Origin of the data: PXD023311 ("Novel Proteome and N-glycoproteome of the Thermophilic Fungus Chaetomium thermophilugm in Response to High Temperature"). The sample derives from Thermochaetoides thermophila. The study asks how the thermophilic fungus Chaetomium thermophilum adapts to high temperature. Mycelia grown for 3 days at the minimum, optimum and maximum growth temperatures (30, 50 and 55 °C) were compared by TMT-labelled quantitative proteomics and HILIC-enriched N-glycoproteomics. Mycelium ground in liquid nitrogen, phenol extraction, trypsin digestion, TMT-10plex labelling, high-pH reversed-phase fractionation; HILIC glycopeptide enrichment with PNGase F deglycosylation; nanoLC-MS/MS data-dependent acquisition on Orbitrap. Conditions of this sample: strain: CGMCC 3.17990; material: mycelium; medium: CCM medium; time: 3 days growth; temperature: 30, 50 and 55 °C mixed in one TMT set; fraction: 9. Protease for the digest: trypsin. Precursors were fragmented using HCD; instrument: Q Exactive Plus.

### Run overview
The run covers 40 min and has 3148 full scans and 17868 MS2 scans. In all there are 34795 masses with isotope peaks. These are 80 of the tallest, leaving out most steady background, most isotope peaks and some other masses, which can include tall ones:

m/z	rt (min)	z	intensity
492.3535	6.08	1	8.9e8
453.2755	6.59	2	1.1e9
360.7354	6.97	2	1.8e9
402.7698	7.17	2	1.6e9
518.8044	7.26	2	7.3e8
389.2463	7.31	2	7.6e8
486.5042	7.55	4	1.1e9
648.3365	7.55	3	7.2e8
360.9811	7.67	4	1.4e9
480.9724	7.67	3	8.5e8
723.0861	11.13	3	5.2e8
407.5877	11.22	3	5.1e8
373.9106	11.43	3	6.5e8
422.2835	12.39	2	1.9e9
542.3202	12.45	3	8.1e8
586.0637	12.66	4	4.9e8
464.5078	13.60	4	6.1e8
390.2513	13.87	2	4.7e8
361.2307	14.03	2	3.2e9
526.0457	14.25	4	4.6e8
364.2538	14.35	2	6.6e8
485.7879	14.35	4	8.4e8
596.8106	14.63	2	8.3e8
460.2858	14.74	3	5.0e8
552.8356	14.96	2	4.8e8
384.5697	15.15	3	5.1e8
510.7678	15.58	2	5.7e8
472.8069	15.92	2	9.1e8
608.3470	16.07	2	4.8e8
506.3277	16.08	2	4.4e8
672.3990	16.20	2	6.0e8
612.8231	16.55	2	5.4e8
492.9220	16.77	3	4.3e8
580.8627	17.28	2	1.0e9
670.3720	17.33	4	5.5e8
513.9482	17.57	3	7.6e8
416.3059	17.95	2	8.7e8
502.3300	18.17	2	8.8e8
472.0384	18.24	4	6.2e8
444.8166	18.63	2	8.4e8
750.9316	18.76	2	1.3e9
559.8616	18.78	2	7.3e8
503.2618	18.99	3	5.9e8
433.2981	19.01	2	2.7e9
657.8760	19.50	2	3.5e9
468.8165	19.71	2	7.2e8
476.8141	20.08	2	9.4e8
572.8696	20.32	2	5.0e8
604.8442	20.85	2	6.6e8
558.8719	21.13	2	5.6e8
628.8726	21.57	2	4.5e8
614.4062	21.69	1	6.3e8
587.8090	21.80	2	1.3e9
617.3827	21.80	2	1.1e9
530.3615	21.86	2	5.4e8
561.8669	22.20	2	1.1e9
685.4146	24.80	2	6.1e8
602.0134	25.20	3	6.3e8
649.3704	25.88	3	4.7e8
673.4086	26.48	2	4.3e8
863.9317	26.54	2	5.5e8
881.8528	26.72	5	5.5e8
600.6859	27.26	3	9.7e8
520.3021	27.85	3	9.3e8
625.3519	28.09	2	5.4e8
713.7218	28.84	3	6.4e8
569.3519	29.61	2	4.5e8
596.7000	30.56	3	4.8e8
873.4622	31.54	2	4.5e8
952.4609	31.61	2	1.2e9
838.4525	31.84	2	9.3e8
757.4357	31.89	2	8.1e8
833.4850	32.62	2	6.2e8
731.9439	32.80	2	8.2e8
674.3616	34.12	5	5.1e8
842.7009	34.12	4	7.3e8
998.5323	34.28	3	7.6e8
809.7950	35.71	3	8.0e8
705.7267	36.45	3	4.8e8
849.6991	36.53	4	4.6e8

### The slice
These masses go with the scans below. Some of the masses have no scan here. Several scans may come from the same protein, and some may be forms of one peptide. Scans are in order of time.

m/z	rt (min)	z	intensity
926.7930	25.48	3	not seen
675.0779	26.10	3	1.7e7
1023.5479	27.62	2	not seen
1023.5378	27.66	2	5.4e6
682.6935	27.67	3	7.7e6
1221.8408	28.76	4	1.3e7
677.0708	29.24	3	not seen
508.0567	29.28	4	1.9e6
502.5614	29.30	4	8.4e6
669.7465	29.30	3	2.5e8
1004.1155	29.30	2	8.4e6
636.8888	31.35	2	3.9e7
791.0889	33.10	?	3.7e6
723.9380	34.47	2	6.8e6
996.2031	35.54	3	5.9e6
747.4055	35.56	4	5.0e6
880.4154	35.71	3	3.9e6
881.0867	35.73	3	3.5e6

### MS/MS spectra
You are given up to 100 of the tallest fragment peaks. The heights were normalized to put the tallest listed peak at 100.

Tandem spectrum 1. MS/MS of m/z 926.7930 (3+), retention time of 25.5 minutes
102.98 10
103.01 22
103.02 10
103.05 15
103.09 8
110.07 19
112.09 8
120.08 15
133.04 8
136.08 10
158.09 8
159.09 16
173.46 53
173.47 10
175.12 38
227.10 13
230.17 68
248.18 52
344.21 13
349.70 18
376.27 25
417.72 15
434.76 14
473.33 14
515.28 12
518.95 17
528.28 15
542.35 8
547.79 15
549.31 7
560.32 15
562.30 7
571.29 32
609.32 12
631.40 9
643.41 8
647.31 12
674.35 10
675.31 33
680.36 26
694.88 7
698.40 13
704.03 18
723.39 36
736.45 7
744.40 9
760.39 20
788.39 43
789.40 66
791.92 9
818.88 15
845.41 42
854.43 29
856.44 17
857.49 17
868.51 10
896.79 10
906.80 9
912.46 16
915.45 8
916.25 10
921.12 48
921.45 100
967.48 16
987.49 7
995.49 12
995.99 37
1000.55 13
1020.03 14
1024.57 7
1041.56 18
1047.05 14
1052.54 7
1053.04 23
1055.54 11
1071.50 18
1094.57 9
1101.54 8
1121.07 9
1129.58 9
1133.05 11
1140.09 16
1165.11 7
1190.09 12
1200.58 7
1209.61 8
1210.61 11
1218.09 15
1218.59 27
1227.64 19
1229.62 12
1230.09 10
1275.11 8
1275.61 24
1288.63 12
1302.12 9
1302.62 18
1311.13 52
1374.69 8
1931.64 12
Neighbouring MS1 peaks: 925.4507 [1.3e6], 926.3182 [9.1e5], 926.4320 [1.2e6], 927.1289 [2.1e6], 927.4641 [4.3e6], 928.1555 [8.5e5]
Sequence: [+229.1629]-NGNC[+57.0215]IGPETQSFWLRPNAQGFR
Conf.: 0.90
Fragment ions: 921.45 = p-NH3 3+ isotope; 230.17 = whole tag; 789.40 = y7; 921.12 = p-NH3 3+; 788.39 = b5; 845.41 = b6; 175.12 = y1; 995.99 = y17 2+; 675.31 = b4; 854.43 = y14 2+; 1218.59 = y21 2+ isotope; 760.39 = a5; 1227.64 = y10-NH3; 1071.50 = b8; 1302.62 = b21 2+; 1041.56 = y9-NH3; 159.09 = immonium W; 967.48 = y16 2+; 1218.09 = y21 2+; 120.08 = immonium F; 344.21 = b1; 515.28 = b3; 995.49 = b15 2+; 647.31 = a4; 158.09 = y1-NH3; 112.09 = immonium R-NH3; 1374.69 = y11-NH3; 133.04 = immonium C(cam); 987.49 = y17-NH3 2+; 1200.58 = b19 2+; 1052.54 = y18 2+

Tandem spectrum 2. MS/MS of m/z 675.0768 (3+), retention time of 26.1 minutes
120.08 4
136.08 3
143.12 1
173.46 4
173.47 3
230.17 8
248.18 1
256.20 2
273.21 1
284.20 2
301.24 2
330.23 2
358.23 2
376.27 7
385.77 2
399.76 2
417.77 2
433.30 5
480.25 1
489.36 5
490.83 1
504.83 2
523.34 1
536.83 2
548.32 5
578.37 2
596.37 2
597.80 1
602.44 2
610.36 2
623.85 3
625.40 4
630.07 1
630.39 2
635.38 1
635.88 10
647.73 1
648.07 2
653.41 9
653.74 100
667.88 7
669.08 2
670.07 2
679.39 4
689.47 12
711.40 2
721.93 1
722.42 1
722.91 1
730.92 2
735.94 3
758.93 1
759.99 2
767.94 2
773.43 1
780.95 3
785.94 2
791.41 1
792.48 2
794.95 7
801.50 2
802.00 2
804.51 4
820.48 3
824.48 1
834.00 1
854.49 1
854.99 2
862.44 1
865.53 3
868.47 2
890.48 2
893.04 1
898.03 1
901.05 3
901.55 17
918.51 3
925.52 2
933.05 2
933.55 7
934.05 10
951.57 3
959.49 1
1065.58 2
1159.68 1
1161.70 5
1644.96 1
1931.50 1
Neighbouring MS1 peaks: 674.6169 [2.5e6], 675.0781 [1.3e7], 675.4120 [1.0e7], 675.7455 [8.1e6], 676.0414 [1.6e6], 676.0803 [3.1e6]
Sequence: [+229.1629]-QM[+15.9949]K[+229.1629]PLFDSLIK[+229.1629]
Conf.: 0.99
Fragment ions: 653.74 = p-CH4SO 3+; 689.47 = y4; 230.17 = whole tag; 376.27 = y1; 933.55 = y6-H2O; 667.88 = b7 2+; 1161.70 = y8; 489.36 = y2; 120.08 = immonium F; 804.51 = y5; 951.57 = y6; 358.23 = b1; 711.40 = b8 2+; 330.23 = a1; 669.08 = p-H2O 3+; 610.36 = b6 2+; 759.99 = y9 2+; 536.83 = b5 2+; 767.94 = b9 2+; 602.44 = y3; 824.48 = b10 2+; 758.93 = b9-H2O 2+

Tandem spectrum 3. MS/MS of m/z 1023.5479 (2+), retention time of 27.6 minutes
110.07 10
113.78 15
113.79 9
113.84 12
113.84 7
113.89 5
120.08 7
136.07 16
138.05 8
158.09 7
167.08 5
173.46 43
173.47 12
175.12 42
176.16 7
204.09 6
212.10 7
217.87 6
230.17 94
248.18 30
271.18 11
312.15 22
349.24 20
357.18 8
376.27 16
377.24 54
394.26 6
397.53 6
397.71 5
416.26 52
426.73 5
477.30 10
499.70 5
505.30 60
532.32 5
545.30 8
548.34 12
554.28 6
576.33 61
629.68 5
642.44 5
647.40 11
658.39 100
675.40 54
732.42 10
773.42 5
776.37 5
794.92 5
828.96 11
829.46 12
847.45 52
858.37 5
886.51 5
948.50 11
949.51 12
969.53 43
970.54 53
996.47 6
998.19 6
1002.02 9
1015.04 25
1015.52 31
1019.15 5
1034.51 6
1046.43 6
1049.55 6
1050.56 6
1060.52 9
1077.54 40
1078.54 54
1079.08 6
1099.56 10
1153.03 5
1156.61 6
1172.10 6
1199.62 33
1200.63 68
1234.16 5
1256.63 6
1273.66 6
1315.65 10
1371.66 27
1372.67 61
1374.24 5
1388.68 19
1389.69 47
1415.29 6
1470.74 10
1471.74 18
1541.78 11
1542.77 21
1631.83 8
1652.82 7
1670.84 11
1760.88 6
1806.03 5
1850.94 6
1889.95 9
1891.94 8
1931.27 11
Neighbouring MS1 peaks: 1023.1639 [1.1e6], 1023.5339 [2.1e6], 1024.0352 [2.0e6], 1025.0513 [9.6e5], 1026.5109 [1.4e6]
Sequence: [+229.1629]-FQAVGDTEPVDIEGALR
Conf.: 0.90
Fragment ions: 658.39 = y6; 230.17 = whole tag; 576.33 = b3; 505.30 = b2; 675.40 = b4; 377.24 = b1; 1078.54 = b8 isotope; 970.54 = y9 isotope; 416.26 = y4; 847.45 = b6; 969.53 = y9; 175.12 = y1; 1077.54 = b8; 1199.62 = y11; 1371.66 = y13; 312.15 = int PVD; 349.24 = a1; 1388.68 = b11; 1471.74 = y14 isotope; 548.34 = a3; 949.51 = b7 isotope; 647.40 = a4; 948.50 = b7; 271.18 = y2-NH3; 1541.78 = y15; 1470.74 = y14; 477.30 = a2; 732.42 = b5; 1060.52 = b8-NH3; 545.30 = y5; 1652.82 = y16-NH3; 120.08 = immonium F; 158.09 = y1-NH3; 1050.56 = a8 isotope; 554.28 = int PVDIE; 1273.66 = b10; 1049.55 = a8; 1256.63 = b10-NH3; 773.42 = y7

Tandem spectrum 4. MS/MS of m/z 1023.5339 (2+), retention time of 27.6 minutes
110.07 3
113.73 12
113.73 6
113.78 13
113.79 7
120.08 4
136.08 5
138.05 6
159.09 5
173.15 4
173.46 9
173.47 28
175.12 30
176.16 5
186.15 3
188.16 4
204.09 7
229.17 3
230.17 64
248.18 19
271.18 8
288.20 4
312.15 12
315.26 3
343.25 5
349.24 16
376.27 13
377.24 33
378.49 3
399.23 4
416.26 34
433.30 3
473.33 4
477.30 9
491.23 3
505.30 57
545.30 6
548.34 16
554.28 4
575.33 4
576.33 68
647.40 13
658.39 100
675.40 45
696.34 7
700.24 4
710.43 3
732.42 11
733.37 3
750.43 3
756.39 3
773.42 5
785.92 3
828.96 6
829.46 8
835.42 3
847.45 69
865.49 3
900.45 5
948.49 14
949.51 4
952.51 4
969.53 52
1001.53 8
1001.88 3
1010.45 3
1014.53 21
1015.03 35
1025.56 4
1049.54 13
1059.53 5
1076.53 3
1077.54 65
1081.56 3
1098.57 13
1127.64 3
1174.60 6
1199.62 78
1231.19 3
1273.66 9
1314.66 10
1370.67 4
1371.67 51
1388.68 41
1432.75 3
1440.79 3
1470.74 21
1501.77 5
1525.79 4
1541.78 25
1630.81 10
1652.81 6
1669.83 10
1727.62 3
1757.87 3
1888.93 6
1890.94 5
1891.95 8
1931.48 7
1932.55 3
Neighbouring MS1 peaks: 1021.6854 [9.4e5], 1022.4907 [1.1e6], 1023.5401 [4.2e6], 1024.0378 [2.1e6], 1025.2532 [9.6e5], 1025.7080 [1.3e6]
Same precursor as scan 3 and at about the same time. Shared peaks include that scan's y5, y6, y7, y9, y11, y13, y14 and y15.
Sequence: [+229.1629]-FQAVGDTEPVDIEGALR
Conf.: 0.99
Fragment ions: 658.39 = y6; 1199.62 = y11; 847.45 = b6; 576.33 = b3; 1077.54 = b8; 230.17 = whole tag; 505.30 = b2; 969.53 = y9; 1371.67 = y13; 675.40 = b4; 1388.68 = b11; 1015.03 = p-NH3 2+; 416.26 = y4; 377.24 = b1; 175.12 = y1; 1541.78 = y15; 1470.74 = y14; 1014.53 = p-H2O 2+; 548.34 = a3; 349.24 = a1; 948.49 = b7; 647.40 = a4; 1098.57 = y10; 1049.54 = a8; 312.15 = int PVD; 732.42 = b5; 1630.81 = b13; 1669.83 = y16; 1314.66 = y12; 477.30 = a2; 1273.66 = b10; 271.18 = y2-NH3; 545.30 = y5; 1174.60 = b9; 1652.81 = y16-NH3; 773.42 = y7; 1501.77 = b12; 1059.53 = b8-H2O; 554.28 = int PVDIE; 120.08 = immonium F; 1370.67 = b11-H2O; 288.20 = y2; 399.23 = y4-NH3; 952.51 = y9-NH3; 756.39 = y7-NH3; 835.42 = y16 2+

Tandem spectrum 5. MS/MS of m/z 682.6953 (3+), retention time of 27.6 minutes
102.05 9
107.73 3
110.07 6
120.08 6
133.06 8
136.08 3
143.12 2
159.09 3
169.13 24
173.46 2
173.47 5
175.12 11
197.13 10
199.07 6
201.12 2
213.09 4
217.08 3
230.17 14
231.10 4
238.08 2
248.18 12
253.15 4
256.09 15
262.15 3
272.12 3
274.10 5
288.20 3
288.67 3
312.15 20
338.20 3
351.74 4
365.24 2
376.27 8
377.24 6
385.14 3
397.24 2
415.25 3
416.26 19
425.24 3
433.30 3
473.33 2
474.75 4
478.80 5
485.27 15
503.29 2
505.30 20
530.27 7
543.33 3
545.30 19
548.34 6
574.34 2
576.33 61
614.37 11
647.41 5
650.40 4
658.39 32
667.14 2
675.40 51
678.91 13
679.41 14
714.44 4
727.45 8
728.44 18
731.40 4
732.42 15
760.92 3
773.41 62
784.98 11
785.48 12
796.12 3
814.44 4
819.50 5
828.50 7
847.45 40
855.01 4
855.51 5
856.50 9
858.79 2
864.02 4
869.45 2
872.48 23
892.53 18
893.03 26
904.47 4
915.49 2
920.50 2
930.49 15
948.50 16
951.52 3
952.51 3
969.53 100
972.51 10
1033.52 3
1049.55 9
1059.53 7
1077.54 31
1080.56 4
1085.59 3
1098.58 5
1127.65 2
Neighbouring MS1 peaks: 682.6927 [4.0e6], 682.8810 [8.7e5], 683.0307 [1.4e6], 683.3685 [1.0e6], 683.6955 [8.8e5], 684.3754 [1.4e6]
Same neutral mass as scan 4, at another charge and at about the same time. Recurring here: scan 4's y1, y2, y4, y5, y6, y7, y9 and y10.
Sequence: [+229.1629]-FQAVGDTEPVDIEGALR
Conf.: 0.99
Fragment ions: 969.53 = y9; 773.41 = y7; 576.33 = b3; 675.40 = b4; 847.45 = b6; 658.39 = y6; 1077.54 = b8; 169.13 = int PV-CO; 872.48 = y8; 505.30 = b2; 312.15 = int PVD; 545.30 = y5; 416.26 = y4; 948.50 = b7; 930.49 = b7-H2O; 485.27 = y9 2+; 256.09 = int GDT-H2O; 732.42 = b5; 230.17 = whole tag; 175.12 = y1; 197.13 = int PV; 102.05 = immonium E; 1049.55 = a8; 1059.53 = b8-H2O; 548.34 = a3; 120.08 = immonium F; 377.24 = b1; 199.07 = int DT-H2O; 647.41 = a4; 1098.58 = y10; 274.10 = int GDT; 1080.56 = y10-H2O; 213.09 = int TE-H2O; 231.10 = int TE; 288.20 = y2; 952.51 = y9-NH3; 217.08 = int DT; 951.52 = y9-H2O; 272.12 = int VGD; 425.24 = int PVDI; 920.50 = a7

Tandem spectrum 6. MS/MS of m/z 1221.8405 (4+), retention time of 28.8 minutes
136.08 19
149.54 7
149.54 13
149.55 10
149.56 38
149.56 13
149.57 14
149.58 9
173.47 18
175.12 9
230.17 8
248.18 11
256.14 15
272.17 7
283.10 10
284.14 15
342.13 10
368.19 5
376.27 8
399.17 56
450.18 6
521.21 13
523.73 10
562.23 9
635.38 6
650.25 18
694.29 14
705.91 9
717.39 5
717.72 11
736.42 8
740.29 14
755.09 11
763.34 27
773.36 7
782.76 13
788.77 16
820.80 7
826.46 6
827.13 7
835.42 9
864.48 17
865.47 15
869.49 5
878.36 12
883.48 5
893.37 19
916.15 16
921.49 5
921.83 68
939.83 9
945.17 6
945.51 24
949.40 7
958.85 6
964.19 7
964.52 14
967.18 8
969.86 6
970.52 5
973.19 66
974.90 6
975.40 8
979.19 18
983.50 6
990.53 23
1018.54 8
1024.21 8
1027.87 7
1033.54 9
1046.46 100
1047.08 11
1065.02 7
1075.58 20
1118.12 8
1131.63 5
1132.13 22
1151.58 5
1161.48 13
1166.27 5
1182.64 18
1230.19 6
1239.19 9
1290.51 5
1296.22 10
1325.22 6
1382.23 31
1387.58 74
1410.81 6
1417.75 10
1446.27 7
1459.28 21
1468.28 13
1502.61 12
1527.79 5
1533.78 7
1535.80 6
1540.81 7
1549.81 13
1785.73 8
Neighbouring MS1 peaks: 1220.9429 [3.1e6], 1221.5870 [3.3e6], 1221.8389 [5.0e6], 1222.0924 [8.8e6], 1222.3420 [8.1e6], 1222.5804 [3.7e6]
Sequence: [+229.1629]-VYREEFK[+229.1629]PTQGGEIGITLNGDATYPWDPEDPADIEAC[+57.0215]DR at M+1
Conf.: 0.99
Fragment ions: 1046.46 = y9; 1387.58 = y12; 921.83 = b21 3+; 399.17 = int PWD; 1382.23 = b21 2+; 763.34 = y6; 945.51 = b22 3+; 990.53 = b13 2+; 1132.13 = b16 2+; 1459.28 = b23-H2O 2+; 1075.58 = b15 2+; 136.08 = immonium Y; 893.37 = y15 2+; 979.19 = b23 3+; 1182.64 = b17 2+; 650.25 = y5; 864.48 = b19 3+; 788.77 = b17 3+; 256.14 = int PW-CO; 284.14 = int PW; 694.29 = y12 2+; 740.29 = int PWDPED; 1161.48 = y10; 1468.28 = b23 2+; 1549.81 = b24 2+; 521.21 = y4; 878.36 = y7; 1502.61 = y13; 755.09 = b16 3+; 1047.08 = b14 2+; 717.72 = b15 3+ isotope; 1296.22 = b19 2+; 342.13 = int DPE; 1417.75 = b22 2+; 523.73 = y9 2+; 705.91 = b7 2+; 1239.19 = b18 2+; 562.23 = int YPWD; 1033.54 = b24 3+; 175.12 = y1; 1785.73 = y15; 975.40 = y16 2+ isotope; 230.17 = whole tag; 949.40 = y8; 1540.81 = b24-H2O 2+; 450.18 = y3; 974.90 = y16 2+; 826.46 = b18 3+; 1230.19 = b18-H2O 2+; 1410.81 = b7; 1290.51 = y11; 883.48 = b20 3+; 717.39 = b15 3+; 1166.27 = b27 3+

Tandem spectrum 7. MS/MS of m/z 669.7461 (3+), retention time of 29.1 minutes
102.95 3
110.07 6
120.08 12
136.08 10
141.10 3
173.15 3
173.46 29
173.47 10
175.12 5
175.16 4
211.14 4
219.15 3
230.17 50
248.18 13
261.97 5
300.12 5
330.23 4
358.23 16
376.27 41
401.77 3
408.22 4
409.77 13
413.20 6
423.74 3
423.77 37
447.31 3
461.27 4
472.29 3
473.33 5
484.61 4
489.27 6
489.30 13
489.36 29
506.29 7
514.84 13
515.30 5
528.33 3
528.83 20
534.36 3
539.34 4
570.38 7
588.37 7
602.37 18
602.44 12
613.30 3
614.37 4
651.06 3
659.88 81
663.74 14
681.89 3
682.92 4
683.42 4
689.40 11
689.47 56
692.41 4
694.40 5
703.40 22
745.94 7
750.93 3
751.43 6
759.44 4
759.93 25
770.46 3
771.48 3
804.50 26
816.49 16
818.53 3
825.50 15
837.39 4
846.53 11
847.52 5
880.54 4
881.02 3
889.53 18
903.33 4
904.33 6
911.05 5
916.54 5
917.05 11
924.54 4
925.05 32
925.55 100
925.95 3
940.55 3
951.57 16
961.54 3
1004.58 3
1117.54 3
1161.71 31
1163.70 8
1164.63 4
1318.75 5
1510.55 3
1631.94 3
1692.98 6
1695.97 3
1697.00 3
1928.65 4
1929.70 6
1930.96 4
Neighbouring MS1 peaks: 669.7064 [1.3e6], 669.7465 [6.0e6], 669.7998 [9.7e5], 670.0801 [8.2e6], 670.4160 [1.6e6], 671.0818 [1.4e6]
Relative to scan 2, the neutral mass is about 15.99 Da lighter. Recurring here: that scan's b1, y1, y2, y3, y4, y5, y6 and y8. Moved by the same mass, divided by the ion's charge: scan 2's b5 2+ to 528.83, b6 2+ to 602.37, b7 2+ to 659.88, b8 2+ to 703.40, b9 2+ to 759.93.
Sequence: [+229.1629]-QMK[+229.1629]PLFDSLIK[+229.1629]
Conf.: 0.99
Fragment ions: 925.55 = b4-H2O; 659.88 = b7 2+; 689.47 = y4; 230.17 = whole tag; 376.27 = y1; 423.77 = b3 2+; 1161.71 = y8; 489.36 = y2; 804.50 = y5; 759.93 = b9 2+; 703.40 = b8 2+; 528.83 = b5 2+; 602.37 = b6 2+; 951.57 = y6; 358.23 = b1; 816.49 = b10 2+; 825.50 = y10 2+; 663.74 = p-H2O 3+; 489.30 = int MK[+229.1629]; 120.08 = immonium F; 602.44 = y3; 846.53 = b3; 751.43 = b9-NH3 2+; 489.27 = b2; 694.40 = b8-H2O 2+; 1318.75 = b7; 330.23 = a1; 211.14 = int PL; 461.27 = a2; 1631.94 = b10; 818.53 = a3; 750.93 = b9-H2O 2+; 472.29 = b4 2+

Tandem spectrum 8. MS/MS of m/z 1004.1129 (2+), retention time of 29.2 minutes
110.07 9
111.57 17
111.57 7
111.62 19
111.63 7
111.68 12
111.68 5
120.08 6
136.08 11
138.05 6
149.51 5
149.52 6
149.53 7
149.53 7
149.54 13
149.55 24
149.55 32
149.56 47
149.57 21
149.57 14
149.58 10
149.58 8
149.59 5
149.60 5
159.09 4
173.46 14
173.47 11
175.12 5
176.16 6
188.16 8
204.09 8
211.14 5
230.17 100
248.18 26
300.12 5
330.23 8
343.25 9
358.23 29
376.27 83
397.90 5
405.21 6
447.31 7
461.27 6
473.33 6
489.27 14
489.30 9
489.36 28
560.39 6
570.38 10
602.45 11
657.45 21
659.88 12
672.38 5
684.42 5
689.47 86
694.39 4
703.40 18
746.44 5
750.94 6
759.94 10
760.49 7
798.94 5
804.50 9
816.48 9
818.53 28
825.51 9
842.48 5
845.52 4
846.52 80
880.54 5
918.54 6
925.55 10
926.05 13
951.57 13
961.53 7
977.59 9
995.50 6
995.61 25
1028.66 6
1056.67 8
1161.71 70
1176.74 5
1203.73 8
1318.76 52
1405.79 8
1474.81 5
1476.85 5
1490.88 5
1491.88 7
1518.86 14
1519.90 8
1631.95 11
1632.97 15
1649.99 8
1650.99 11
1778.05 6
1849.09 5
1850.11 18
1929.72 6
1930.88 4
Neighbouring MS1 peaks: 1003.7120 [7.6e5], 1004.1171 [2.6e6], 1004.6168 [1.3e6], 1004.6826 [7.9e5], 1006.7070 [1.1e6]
The same neutral mass as scan 7, in a different charge state and at about the same time. Shared peaks include scan 7's y1, y2, y3, y4, y5, y6, y8 and y10 2+.
Sequence: [+229.1629]-QMK[+229.1629]PLFDSLIK[+229.1629]
Conf.: 0.99
Fragment ions: 230.17 = whole tag; 689.47 = y4; 376.27 = y1; 846.52 = b3; 1161.71 = y8; 1318.76 = b7; 358.23 = b1; 489.36 = y2; 818.53 = a3; 995.61 = p-NH3 2+; 703.40 = b8 2+; 1632.97 = y10-NH3; 489.27 = b2; 1518.86 = b9; 951.57 = y6; 659.88 = b7 2+; 602.45 = y3; 1631.95 = b10; 1650.99 = y10 isotope; 759.94 = b9 2+; 804.50 = y5; 825.51 = y10 2+; 816.48 = b10 2+; 489.30 = int MK[+229.1629]; 330.23 = a1; 1405.79 = b8; 1056.67 = b5; 1203.73 = b6; 1649.99 = y10; 1491.88 = a9 isotope; 750.94 = b9-H2O 2+; 120.08 = immonium F; 461.27 = a2; 211.14 = int PL; 1490.88 = a9; 694.39 = b8-H2O 2+

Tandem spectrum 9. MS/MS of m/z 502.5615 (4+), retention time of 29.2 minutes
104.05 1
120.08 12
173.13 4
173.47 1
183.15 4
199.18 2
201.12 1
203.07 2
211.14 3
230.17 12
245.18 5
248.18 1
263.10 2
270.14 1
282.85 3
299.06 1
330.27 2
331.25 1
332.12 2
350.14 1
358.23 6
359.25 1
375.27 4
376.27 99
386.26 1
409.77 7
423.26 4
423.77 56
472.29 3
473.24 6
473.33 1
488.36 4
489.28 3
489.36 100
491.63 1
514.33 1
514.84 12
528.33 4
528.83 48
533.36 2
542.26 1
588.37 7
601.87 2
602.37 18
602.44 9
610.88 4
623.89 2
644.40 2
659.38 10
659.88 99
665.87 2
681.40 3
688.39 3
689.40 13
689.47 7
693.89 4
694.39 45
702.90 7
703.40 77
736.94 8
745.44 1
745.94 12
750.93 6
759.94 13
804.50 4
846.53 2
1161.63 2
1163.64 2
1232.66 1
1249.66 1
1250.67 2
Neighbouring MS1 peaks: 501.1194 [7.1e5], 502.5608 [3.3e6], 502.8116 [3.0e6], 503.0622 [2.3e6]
The same neutral mass as scan 7, at another charge and at about the same time. Shared peaks include that scan's b7 2+, b8 2+, b9 2+, y1, y2, y3, y4 and y5.
Sequence: [+229.1629]-QMK[+229.1629]PLFDSLIK[+229.1629]
Conf.: 0.99
Fragment ions: 489.36 = y2; 376.27 = y1; 659.88 = b7 2+; 703.40 = b8 2+; 423.77 = b3 2+; 528.83 = b5 2+; 694.39 = b8-H2O 2+; 602.37 = b6 2+; 759.94 = b9 2+; 120.08 = immonium F; 230.17 = whole tag; 602.44 = y3; 689.47 = y4; 358.23 = b1; 750.93 = b9-H2O 2+; 473.24 = int PLFD; 245.18 = y2 2+; 804.50 = y5; 183.15 = int PL-CO; 173.13 = int SL-CO; 472.29 = b4 2+; 211.14 = int PL; 846.53 = b3; 263.10 = int FD; 332.12 = int FDS-H2O; 203.07 = int DS; 359.25 = y1-NH3; 104.05 = immonium M; 350.14 = int FDS; 201.12 = int SL

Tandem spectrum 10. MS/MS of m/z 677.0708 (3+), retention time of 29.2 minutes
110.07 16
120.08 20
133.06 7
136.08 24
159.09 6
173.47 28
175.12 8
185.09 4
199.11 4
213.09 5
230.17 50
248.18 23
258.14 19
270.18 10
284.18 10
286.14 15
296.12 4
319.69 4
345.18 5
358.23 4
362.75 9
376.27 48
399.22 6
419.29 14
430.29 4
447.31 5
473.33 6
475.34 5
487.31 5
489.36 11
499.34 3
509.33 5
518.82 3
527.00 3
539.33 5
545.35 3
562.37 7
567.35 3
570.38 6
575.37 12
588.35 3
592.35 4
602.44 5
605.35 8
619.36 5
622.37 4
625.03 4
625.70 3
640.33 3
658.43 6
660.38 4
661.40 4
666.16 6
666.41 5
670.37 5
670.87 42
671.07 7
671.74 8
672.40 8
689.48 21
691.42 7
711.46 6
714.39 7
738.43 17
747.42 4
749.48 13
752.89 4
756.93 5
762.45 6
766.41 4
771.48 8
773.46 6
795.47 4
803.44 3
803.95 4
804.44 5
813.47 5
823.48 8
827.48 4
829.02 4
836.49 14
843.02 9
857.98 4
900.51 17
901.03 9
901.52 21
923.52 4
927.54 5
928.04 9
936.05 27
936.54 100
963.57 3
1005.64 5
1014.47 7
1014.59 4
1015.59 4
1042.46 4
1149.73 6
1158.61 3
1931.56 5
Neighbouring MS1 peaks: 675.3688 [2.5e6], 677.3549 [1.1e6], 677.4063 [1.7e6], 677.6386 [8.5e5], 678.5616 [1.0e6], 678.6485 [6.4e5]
Relative to scan 9, this peptide measures about 21.97 Da heavier. Shared peaks include scan 9's b1, y1, y2, y3 and y4. Moved by the same mass, divided by the ion's charge: that scan's b7 2+ to 670.87, b8 2+ to 714.39.
Sequence: [+229.1629]-QMK[+229.1629]PLFDSLIK[+229.1629] plus a sodium ion in place of a proton (+21.982 Da), site not determined
Conf.: 0.90
Fragment ions: 230.17 = whole tag; 376.27 = y1; 670.87 = b7 2+; 689.48 = y4; 120.08 = immonium F; 836.49 = y10 2+; 489.36 = y2; 671.07 = p-H2O 3+; 714.39 = b8 2+; 602.44 = y3; 358.23 = b1; 592.35 = y8 2+; 827.48 = b10 2+

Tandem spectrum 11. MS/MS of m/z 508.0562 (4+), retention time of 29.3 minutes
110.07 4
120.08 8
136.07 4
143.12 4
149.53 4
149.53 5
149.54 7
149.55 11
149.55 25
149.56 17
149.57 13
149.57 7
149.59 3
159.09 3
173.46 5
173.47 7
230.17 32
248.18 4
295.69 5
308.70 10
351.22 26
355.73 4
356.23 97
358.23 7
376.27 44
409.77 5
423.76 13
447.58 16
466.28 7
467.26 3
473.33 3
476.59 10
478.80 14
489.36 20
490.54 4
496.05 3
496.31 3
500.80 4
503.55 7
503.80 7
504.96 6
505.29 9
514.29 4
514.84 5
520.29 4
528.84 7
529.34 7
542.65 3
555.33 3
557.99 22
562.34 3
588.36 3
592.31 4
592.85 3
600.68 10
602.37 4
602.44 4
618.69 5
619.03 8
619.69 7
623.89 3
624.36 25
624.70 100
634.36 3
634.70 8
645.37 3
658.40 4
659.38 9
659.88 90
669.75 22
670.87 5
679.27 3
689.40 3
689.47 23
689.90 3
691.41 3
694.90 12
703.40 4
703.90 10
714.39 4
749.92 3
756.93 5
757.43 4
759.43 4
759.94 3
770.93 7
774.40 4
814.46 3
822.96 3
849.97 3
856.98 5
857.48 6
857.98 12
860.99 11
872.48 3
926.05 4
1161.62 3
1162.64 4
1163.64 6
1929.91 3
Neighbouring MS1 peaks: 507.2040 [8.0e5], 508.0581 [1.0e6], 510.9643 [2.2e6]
Same neutral mass as scan 10, in a different charge state and at about the same time. Recurring here: that scan's b1, b7 2+, b8 2+, y1, y2, y3 and y4.
Sequence: [+229.1629]-QMK[+229.1629]PLFDSLIK[+229.1629] plus a sodium ion in place of a proton (+21.982 Da), site not determined
Conf.: 0.90
Fragment ions: 376.27 = y1; 230.17 = whole tag; 689.47 = y4; 489.36 = y2; 423.76 = b3 2+; 120.08 = immonium F; 770.93 = b9 2+; 358.23 = b1; 503.80 = p-NH3 4+; 529.34 = b5 2+ isotope; 528.84 = b5 2+; 503.55 = p-H2O 4+; 670.87 = b7 2+; 602.37 = b6 2+; 714.39 = b8 2+; 602.44 = y3

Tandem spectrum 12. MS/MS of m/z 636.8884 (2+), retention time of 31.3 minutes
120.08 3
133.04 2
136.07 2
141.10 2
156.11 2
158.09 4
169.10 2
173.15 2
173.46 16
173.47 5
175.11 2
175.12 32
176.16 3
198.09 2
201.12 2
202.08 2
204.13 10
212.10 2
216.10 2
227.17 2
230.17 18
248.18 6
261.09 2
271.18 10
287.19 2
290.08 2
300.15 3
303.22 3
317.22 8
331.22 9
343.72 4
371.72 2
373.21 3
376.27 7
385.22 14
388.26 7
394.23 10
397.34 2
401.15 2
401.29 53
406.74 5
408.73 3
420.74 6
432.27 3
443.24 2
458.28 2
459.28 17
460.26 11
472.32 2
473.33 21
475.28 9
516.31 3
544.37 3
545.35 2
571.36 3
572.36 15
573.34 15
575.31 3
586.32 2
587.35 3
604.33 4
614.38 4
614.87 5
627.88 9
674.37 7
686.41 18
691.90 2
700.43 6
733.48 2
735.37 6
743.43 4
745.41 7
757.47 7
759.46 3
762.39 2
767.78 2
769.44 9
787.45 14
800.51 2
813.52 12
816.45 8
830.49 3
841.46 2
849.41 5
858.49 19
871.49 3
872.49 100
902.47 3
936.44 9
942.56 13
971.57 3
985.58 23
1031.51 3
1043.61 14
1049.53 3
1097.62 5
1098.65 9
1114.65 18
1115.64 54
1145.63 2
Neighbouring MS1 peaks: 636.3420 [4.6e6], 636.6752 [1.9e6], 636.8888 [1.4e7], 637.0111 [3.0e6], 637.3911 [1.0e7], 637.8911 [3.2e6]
Sequence: [+229.1629]-TELLADIIR
Conf.: 0.99
Fragment ions: 872.49 = b6; 401.29 = y3; 175.12 = y1; 985.58 = b7; 230.17 = whole tag; 573.34 = b3; 942.56 = y8; 813.52 = y7; 460.26 = b2; 271.18 = y2-NH3; 1098.65 = b8; 331.22 = b1; 627.88 = p-H2O 2+; 757.47 = b5; 700.43 = y6; 158.09 = y1-NH3; 432.27 = a2; 587.35 = y5; 300.15 = int LAD; 303.22 = a1; 516.31 = y4; 545.35 = a3

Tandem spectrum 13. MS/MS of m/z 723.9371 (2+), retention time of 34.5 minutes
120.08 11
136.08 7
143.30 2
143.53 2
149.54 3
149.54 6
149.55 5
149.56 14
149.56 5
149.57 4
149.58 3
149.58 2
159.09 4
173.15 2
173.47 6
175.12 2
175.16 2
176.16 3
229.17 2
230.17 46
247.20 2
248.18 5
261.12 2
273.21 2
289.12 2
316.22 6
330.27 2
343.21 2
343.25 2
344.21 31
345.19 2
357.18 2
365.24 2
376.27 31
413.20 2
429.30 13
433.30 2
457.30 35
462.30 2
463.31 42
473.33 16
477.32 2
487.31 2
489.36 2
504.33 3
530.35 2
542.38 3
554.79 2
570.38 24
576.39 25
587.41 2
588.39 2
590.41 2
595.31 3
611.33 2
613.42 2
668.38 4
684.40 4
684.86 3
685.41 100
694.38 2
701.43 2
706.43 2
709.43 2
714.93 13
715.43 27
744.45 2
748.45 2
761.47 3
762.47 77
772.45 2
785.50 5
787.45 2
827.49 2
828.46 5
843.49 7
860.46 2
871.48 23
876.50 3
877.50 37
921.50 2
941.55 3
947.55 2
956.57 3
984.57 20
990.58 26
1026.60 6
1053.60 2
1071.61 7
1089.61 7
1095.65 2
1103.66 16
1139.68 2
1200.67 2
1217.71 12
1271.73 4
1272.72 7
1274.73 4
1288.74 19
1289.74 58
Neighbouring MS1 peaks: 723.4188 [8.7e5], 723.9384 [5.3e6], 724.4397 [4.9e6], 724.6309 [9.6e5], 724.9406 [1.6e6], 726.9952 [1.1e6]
Sequence: [+229.1629]-NLLN[+0.9840]WLSK[+229.1629]
Conf.: 0.99
Fragment ions: 685.41 = b4; 762.47 = y4; 230.17 = whole tag; 463.31 = y2; 877.50 = y5; 457.30 = b2; 344.21 = b1; 376.27 = y1; 715.43 = p-NH3 2+; 990.58 = y6; 576.39 = y3; 570.38 = b3; 871.48 = b5; 984.57 = b6; 1103.66 = y7; 714.93 = p-H2O 2+; 429.30 = a2; 1071.61 = b7; 843.49 = a5; 316.22 = a1; 668.38 = b4-NH3; 159.09 = immonium W; 542.38 = a3; 956.57 = a6; 744.45 = y4-H2O; 1053.60 = b7-H2O

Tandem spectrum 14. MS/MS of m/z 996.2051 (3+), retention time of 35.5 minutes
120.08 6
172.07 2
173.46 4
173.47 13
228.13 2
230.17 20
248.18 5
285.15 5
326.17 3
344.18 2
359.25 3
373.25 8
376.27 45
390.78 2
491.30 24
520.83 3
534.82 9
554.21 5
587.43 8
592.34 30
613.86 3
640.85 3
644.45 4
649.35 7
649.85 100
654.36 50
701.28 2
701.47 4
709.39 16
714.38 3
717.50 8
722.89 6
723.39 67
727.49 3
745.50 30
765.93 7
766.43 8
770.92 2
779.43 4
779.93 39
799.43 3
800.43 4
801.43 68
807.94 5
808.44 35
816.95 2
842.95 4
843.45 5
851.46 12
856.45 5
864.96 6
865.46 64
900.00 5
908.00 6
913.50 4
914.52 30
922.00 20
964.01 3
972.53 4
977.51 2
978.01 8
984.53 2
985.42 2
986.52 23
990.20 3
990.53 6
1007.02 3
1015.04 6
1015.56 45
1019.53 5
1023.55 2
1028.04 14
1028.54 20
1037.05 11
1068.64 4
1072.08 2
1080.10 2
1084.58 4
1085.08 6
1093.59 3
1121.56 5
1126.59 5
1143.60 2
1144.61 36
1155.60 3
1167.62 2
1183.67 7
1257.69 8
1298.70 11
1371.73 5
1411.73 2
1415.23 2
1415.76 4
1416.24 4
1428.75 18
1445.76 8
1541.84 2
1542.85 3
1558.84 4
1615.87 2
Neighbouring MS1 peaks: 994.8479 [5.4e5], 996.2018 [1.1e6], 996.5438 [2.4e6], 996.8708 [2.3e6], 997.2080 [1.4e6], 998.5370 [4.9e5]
Sequence: [+229.1629]-K[+229.1629]GTPPEDDFLGNLETLFYDK[+229.1629]
Conf.: 0.99
Fragment ions: 649.85 = b8 2+; 801.43 = y4; 723.39 = b9 2+; 865.46 = b12 2+; 654.36 = y3; 376.27 = y1; 1015.56 = y6; 779.93 = b10 2+; 1144.61 = y7; 808.44 = b11 2+; 914.52 = y5; 592.34 = b7 2+; 745.50 = b3; 491.30 = y2; 986.52 = b14 2+; 230.17 = whole tag; 1028.54 = b15-NH3 2+; 922.00 = b13 2+; 1428.75 = y10; 1028.04 = b15-H2O 2+; 1037.05 = b15 2+; 1298.70 = b8; 534.82 = b6 2+; 1257.69 = y8; 1445.76 = b9; 978.01 = b14-NH3 2+; 373.25 = b3 2+; 717.50 = a3; 587.43 = b1; 1183.67 = b7; 990.53 = p-NH3 3+; 120.08 = immonium F; 1085.08 = b16-NH3 2+; 1121.56 = y17 2+; 554.21 = int PPEDD; 1126.59 = y7-H2O; 1371.73 = y9; 285.15 = int LGN; 856.45 = b12-H2O 2+; 1068.64 = b6; 1558.84 = b10; 644.45 = b2; 1084.58 = b16-H2O 2+; 640.85 = b8-H2O 2+; 990.20 = p-H2O 3+; 1542.85 = y11 isotope; 799.43 = b11-H2O 2+; 714.38 = b9-H2O 2+; 727.49 = b3-H2O; 1093.59 = b16 2+; 326.17 = int LET-H2O; 701.28 = int PPEDDF; 770.92 = b10-H2O 2+; 1541.84 = y11; 977.51 = b14-H2O 2+; 228.13 = int NL; 1411.73 = y10-NH3; 344.18 = int LET; 172.07 = int GN; 1615.87 = b11

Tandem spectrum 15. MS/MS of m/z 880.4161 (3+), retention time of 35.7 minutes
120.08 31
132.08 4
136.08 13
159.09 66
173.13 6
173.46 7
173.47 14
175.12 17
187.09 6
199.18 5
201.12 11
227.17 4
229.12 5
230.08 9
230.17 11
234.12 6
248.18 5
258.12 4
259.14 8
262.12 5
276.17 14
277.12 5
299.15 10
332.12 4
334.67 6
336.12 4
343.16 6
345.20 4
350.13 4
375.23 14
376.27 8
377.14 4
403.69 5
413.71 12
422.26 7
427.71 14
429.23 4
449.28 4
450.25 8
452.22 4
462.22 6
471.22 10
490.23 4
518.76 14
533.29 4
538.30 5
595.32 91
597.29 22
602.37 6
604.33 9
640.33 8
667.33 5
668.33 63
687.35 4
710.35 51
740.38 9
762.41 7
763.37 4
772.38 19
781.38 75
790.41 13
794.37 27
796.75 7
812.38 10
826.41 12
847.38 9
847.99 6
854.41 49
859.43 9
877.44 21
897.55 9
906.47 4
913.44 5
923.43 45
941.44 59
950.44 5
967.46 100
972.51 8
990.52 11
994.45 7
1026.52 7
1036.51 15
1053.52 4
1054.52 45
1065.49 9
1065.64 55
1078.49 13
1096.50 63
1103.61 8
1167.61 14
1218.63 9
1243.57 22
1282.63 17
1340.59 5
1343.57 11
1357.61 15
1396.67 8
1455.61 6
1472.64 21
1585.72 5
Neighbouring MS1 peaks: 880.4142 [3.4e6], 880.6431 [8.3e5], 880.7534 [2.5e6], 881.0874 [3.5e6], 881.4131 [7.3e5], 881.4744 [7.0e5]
Sequence: [+229.1629]-GYM[+15.9949]AWSLLDNFEWADGYVTR
Conf.: 0.99
Fragment ions: 967.46 = y8; 595.32 = y5; 781.38 = y7; 159.09 = immonium W; 1096.50 = y9; 668.33 = b4; 941.44 = b6; 710.35 = y6; 854.41 = b5; 923.43 = b6-H2O; 1054.52 = b7; 120.08 = immonium F; 1243.57 = y10; 597.29 = b3; 1472.64 = y12; 877.44 = b6-CH4SO; 175.12 = y1; 1282.63 = b9; 1357.61 = y11; 1036.51 = b7-H2O; 276.17 = y2; 1167.61 = b8; 375.23 = y3; 136.08 = immonium Y; 790.41 = b5-CH4SO; 1078.49 = y9-H2O; 826.41 = a5; 990.52 = b7-CH4SO; 230.17 = whole tag; 201.12 = int SL; 230.08 = int DN; 1218.63 = b9-CH4SO; 604.33 = b4-CH4SO; 640.33 = a4; 1396.67 = b10; 1103.61 = b8-CH4SO; 450.25 = b2; 259.14 = y2-NH3; 1026.52 = a7; 422.26 = a2; 234.12 = int NF-CO; 343.16 = int LDN; 1455.61 = y12-NH3; 173.13 = int SL-CO; 262.12 = int NF; 229.12 = int LD; 538.30 = y4; 277.12 = int FE; 950.44 = y8-NH3; 199.18 = int LL-CO; 1585.72 = y13; 1340.59 = y11-NH3; 913.44 = a6; 227.17 = int LL; 533.29 = b3-CH4SO; 429.23 = int SLLD; 490.23 = int LDNF; 763.37 = y7-H2O; 336.12 = int DGY; 377.14 = int DNF; 258.12 = int AW

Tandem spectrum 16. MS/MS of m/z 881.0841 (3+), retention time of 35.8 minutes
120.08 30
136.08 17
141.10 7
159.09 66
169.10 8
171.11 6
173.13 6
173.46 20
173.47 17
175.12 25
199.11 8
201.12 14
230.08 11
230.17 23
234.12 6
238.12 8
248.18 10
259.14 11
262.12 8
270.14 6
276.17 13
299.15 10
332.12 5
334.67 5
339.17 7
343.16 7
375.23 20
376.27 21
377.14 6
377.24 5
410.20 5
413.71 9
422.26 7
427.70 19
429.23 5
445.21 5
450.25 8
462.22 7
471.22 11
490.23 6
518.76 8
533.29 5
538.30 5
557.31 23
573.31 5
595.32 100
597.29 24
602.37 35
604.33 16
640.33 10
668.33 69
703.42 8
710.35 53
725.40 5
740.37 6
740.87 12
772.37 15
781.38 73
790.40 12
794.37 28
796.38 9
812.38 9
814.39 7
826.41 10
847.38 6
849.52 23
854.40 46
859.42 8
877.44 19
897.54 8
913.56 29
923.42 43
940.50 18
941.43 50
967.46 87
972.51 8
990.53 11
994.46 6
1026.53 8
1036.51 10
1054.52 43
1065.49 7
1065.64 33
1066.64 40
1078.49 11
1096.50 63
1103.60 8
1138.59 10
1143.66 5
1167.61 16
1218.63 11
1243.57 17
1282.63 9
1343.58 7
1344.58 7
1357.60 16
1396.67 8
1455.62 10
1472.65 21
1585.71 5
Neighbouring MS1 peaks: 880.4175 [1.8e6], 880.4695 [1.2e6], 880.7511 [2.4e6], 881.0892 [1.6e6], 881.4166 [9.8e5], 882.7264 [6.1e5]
Sequence: [+229.1629]-GYM[+15.9949]AWSLLDNFEWADGYVTR at M+2
Conf.: 0.99
Fragment ions: 595.32 = y5; 967.46 = y8; 781.38 = y7; 668.33 = b4; 159.09 = immonium W; 1096.50 = y9; 710.35 = y6; 941.43 = b6; 854.40 = b5; 923.42 = b6-H2O; 1054.52 = b7; 120.08 = immonium F; 175.12 = y1; 597.29 = b3; 230.17 = whole tag; 1472.65 = y12; 375.23 = y3; 877.44 = b6-CH4SO; 136.08 = immonium Y; 1243.57 = y10; 1167.61 = b8; 604.33 = b4-CH4SO; 1357.60 = y11; 201.12 = int SL; 276.17 = y2; 790.40 = b5-CH4SO; 990.53 = b7-CH4SO; 259.14 = y2-NH3; 230.08 = int DN; 1078.49 = y9-H2O; 1218.63 = b9-CH4SO; 1455.62 = y12-NH3; 1036.51 = b7-H2O; 640.33 = a4; 826.41 = a5; 1282.63 = b9; 1103.60 = b8-CH4SO; 450.25 = b2; 1026.53 = a7; 1396.67 = b10; 262.12 = int NF; 422.26 = a2; 343.16 = int LDN; 173.13 = int SL-CO; 234.12 = int NF-CO; 377.14 = int DNF; 490.23 = int LDNF; 1585.71 = y13; 538.30 = y4; 429.23 = int SLLD; 533.29 = b3-CH4SO

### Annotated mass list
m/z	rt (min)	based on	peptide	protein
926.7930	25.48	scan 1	[+229.1629]-NGNC[+57.0215]IGPETQSFWLRPNAQGFR	beta-glucosidase (G0SHK8)
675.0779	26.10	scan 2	[+229.1629]-QM[+15.9949]K[+229.1629]PLFDSLIK[+229.1629]	beta-glucosidase (G0SHK8)
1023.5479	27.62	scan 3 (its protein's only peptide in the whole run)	[+229.1629]-FQAVGDTEPVDIEGALR	Histone acetyltransferase type B catalytic subunit (G0SHF0) (rests on one peptide)
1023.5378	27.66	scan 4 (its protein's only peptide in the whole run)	[+229.1629]-FQAVGDTEPVDIEGALR	Histone acetyltransferase type B catalytic subunit (G0SHF0) (rests on one peptide)
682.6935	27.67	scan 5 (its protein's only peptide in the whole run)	[+229.1629]-FQAVGDTEPVDIEGALR	Histone acetyltransferase type B catalytic subunit (G0SHF0) (rests on one peptide)
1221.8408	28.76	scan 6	[+229.1629]-VYREEFK[+229.1629]PTQGGEIGITLNGDATYPWDPEDPADIEAC[+57.0215]DR at M+1	beta-glucosidase (G0SHK8)
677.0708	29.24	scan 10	[+229.1629]-QMK[+229.1629]PLFDSLIK[+229.1629] and a sodium ion in place of a proton (+21.982 Da), position not fixed by the fragments	beta-glucosidase (G0SHK8)
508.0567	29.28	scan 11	[+229.1629]-QMK[+229.1629]PLFDSLIK[+229.1629] with a sodium ion in place of a proton (+21.982 Da) (unlocalised)	beta-glucosidase (G0SHK8)
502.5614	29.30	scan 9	[+229.1629]-QMK[+229.1629]PLFDSLIK[+229.1629]	beta-glucosidase (G0SHK8)
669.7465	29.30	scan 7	[+229.1629]-QMK[+229.1629]PLFDSLIK[+229.1629]	beta-glucosidase (G0SHK8)
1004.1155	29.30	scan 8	[+229.1629]-QMK[+229.1629]PLFDSLIK[+229.1629]	beta-glucosidase (G0SHK8)
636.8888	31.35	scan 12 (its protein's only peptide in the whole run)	[+229.1629]-TELLADIIR	Caffeine-induced death protein Cid2 (G0S4M5) (rests on one peptide)
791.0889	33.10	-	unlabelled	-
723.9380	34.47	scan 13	[+229.1629]-NLLN[+0.9840]WLSK[+229.1629]	beta-glucosidase (G0SHK8)
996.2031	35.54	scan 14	[+229.1629]-K[+229.1629]GTPPEDDFLGNLETLFYDK[+229.1629]	beta-glucosidase (G0SHK8)
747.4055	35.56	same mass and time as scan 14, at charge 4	[+229.1629]-K[+229.1629]GTPPEDDFLGNLETLFYDK[+229.1629]	beta-glucosidase (G0SHK8)
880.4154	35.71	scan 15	[+229.1629]-GYM[+15.9949]AWSLLDNFEWADGYVTR	beta-glucosidase (G0SHK8)
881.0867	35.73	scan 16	[+229.1629]-GYM[+15.9949]AWSLLDNFEWADGYVTR at M+2	beta-glucosidase (G0SHK8)

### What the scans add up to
- Scans 1, 2, 6, 7, 8, 9, 10, 11, 13, 14, 15 and 16: 6 peptides of beta-glucosidase (CTHT_0070390, G0SHK8, Chaetomium thermophilum). These scans cover residues 217-255, 317-366, 423-442 and 464-474 of its 500 residues.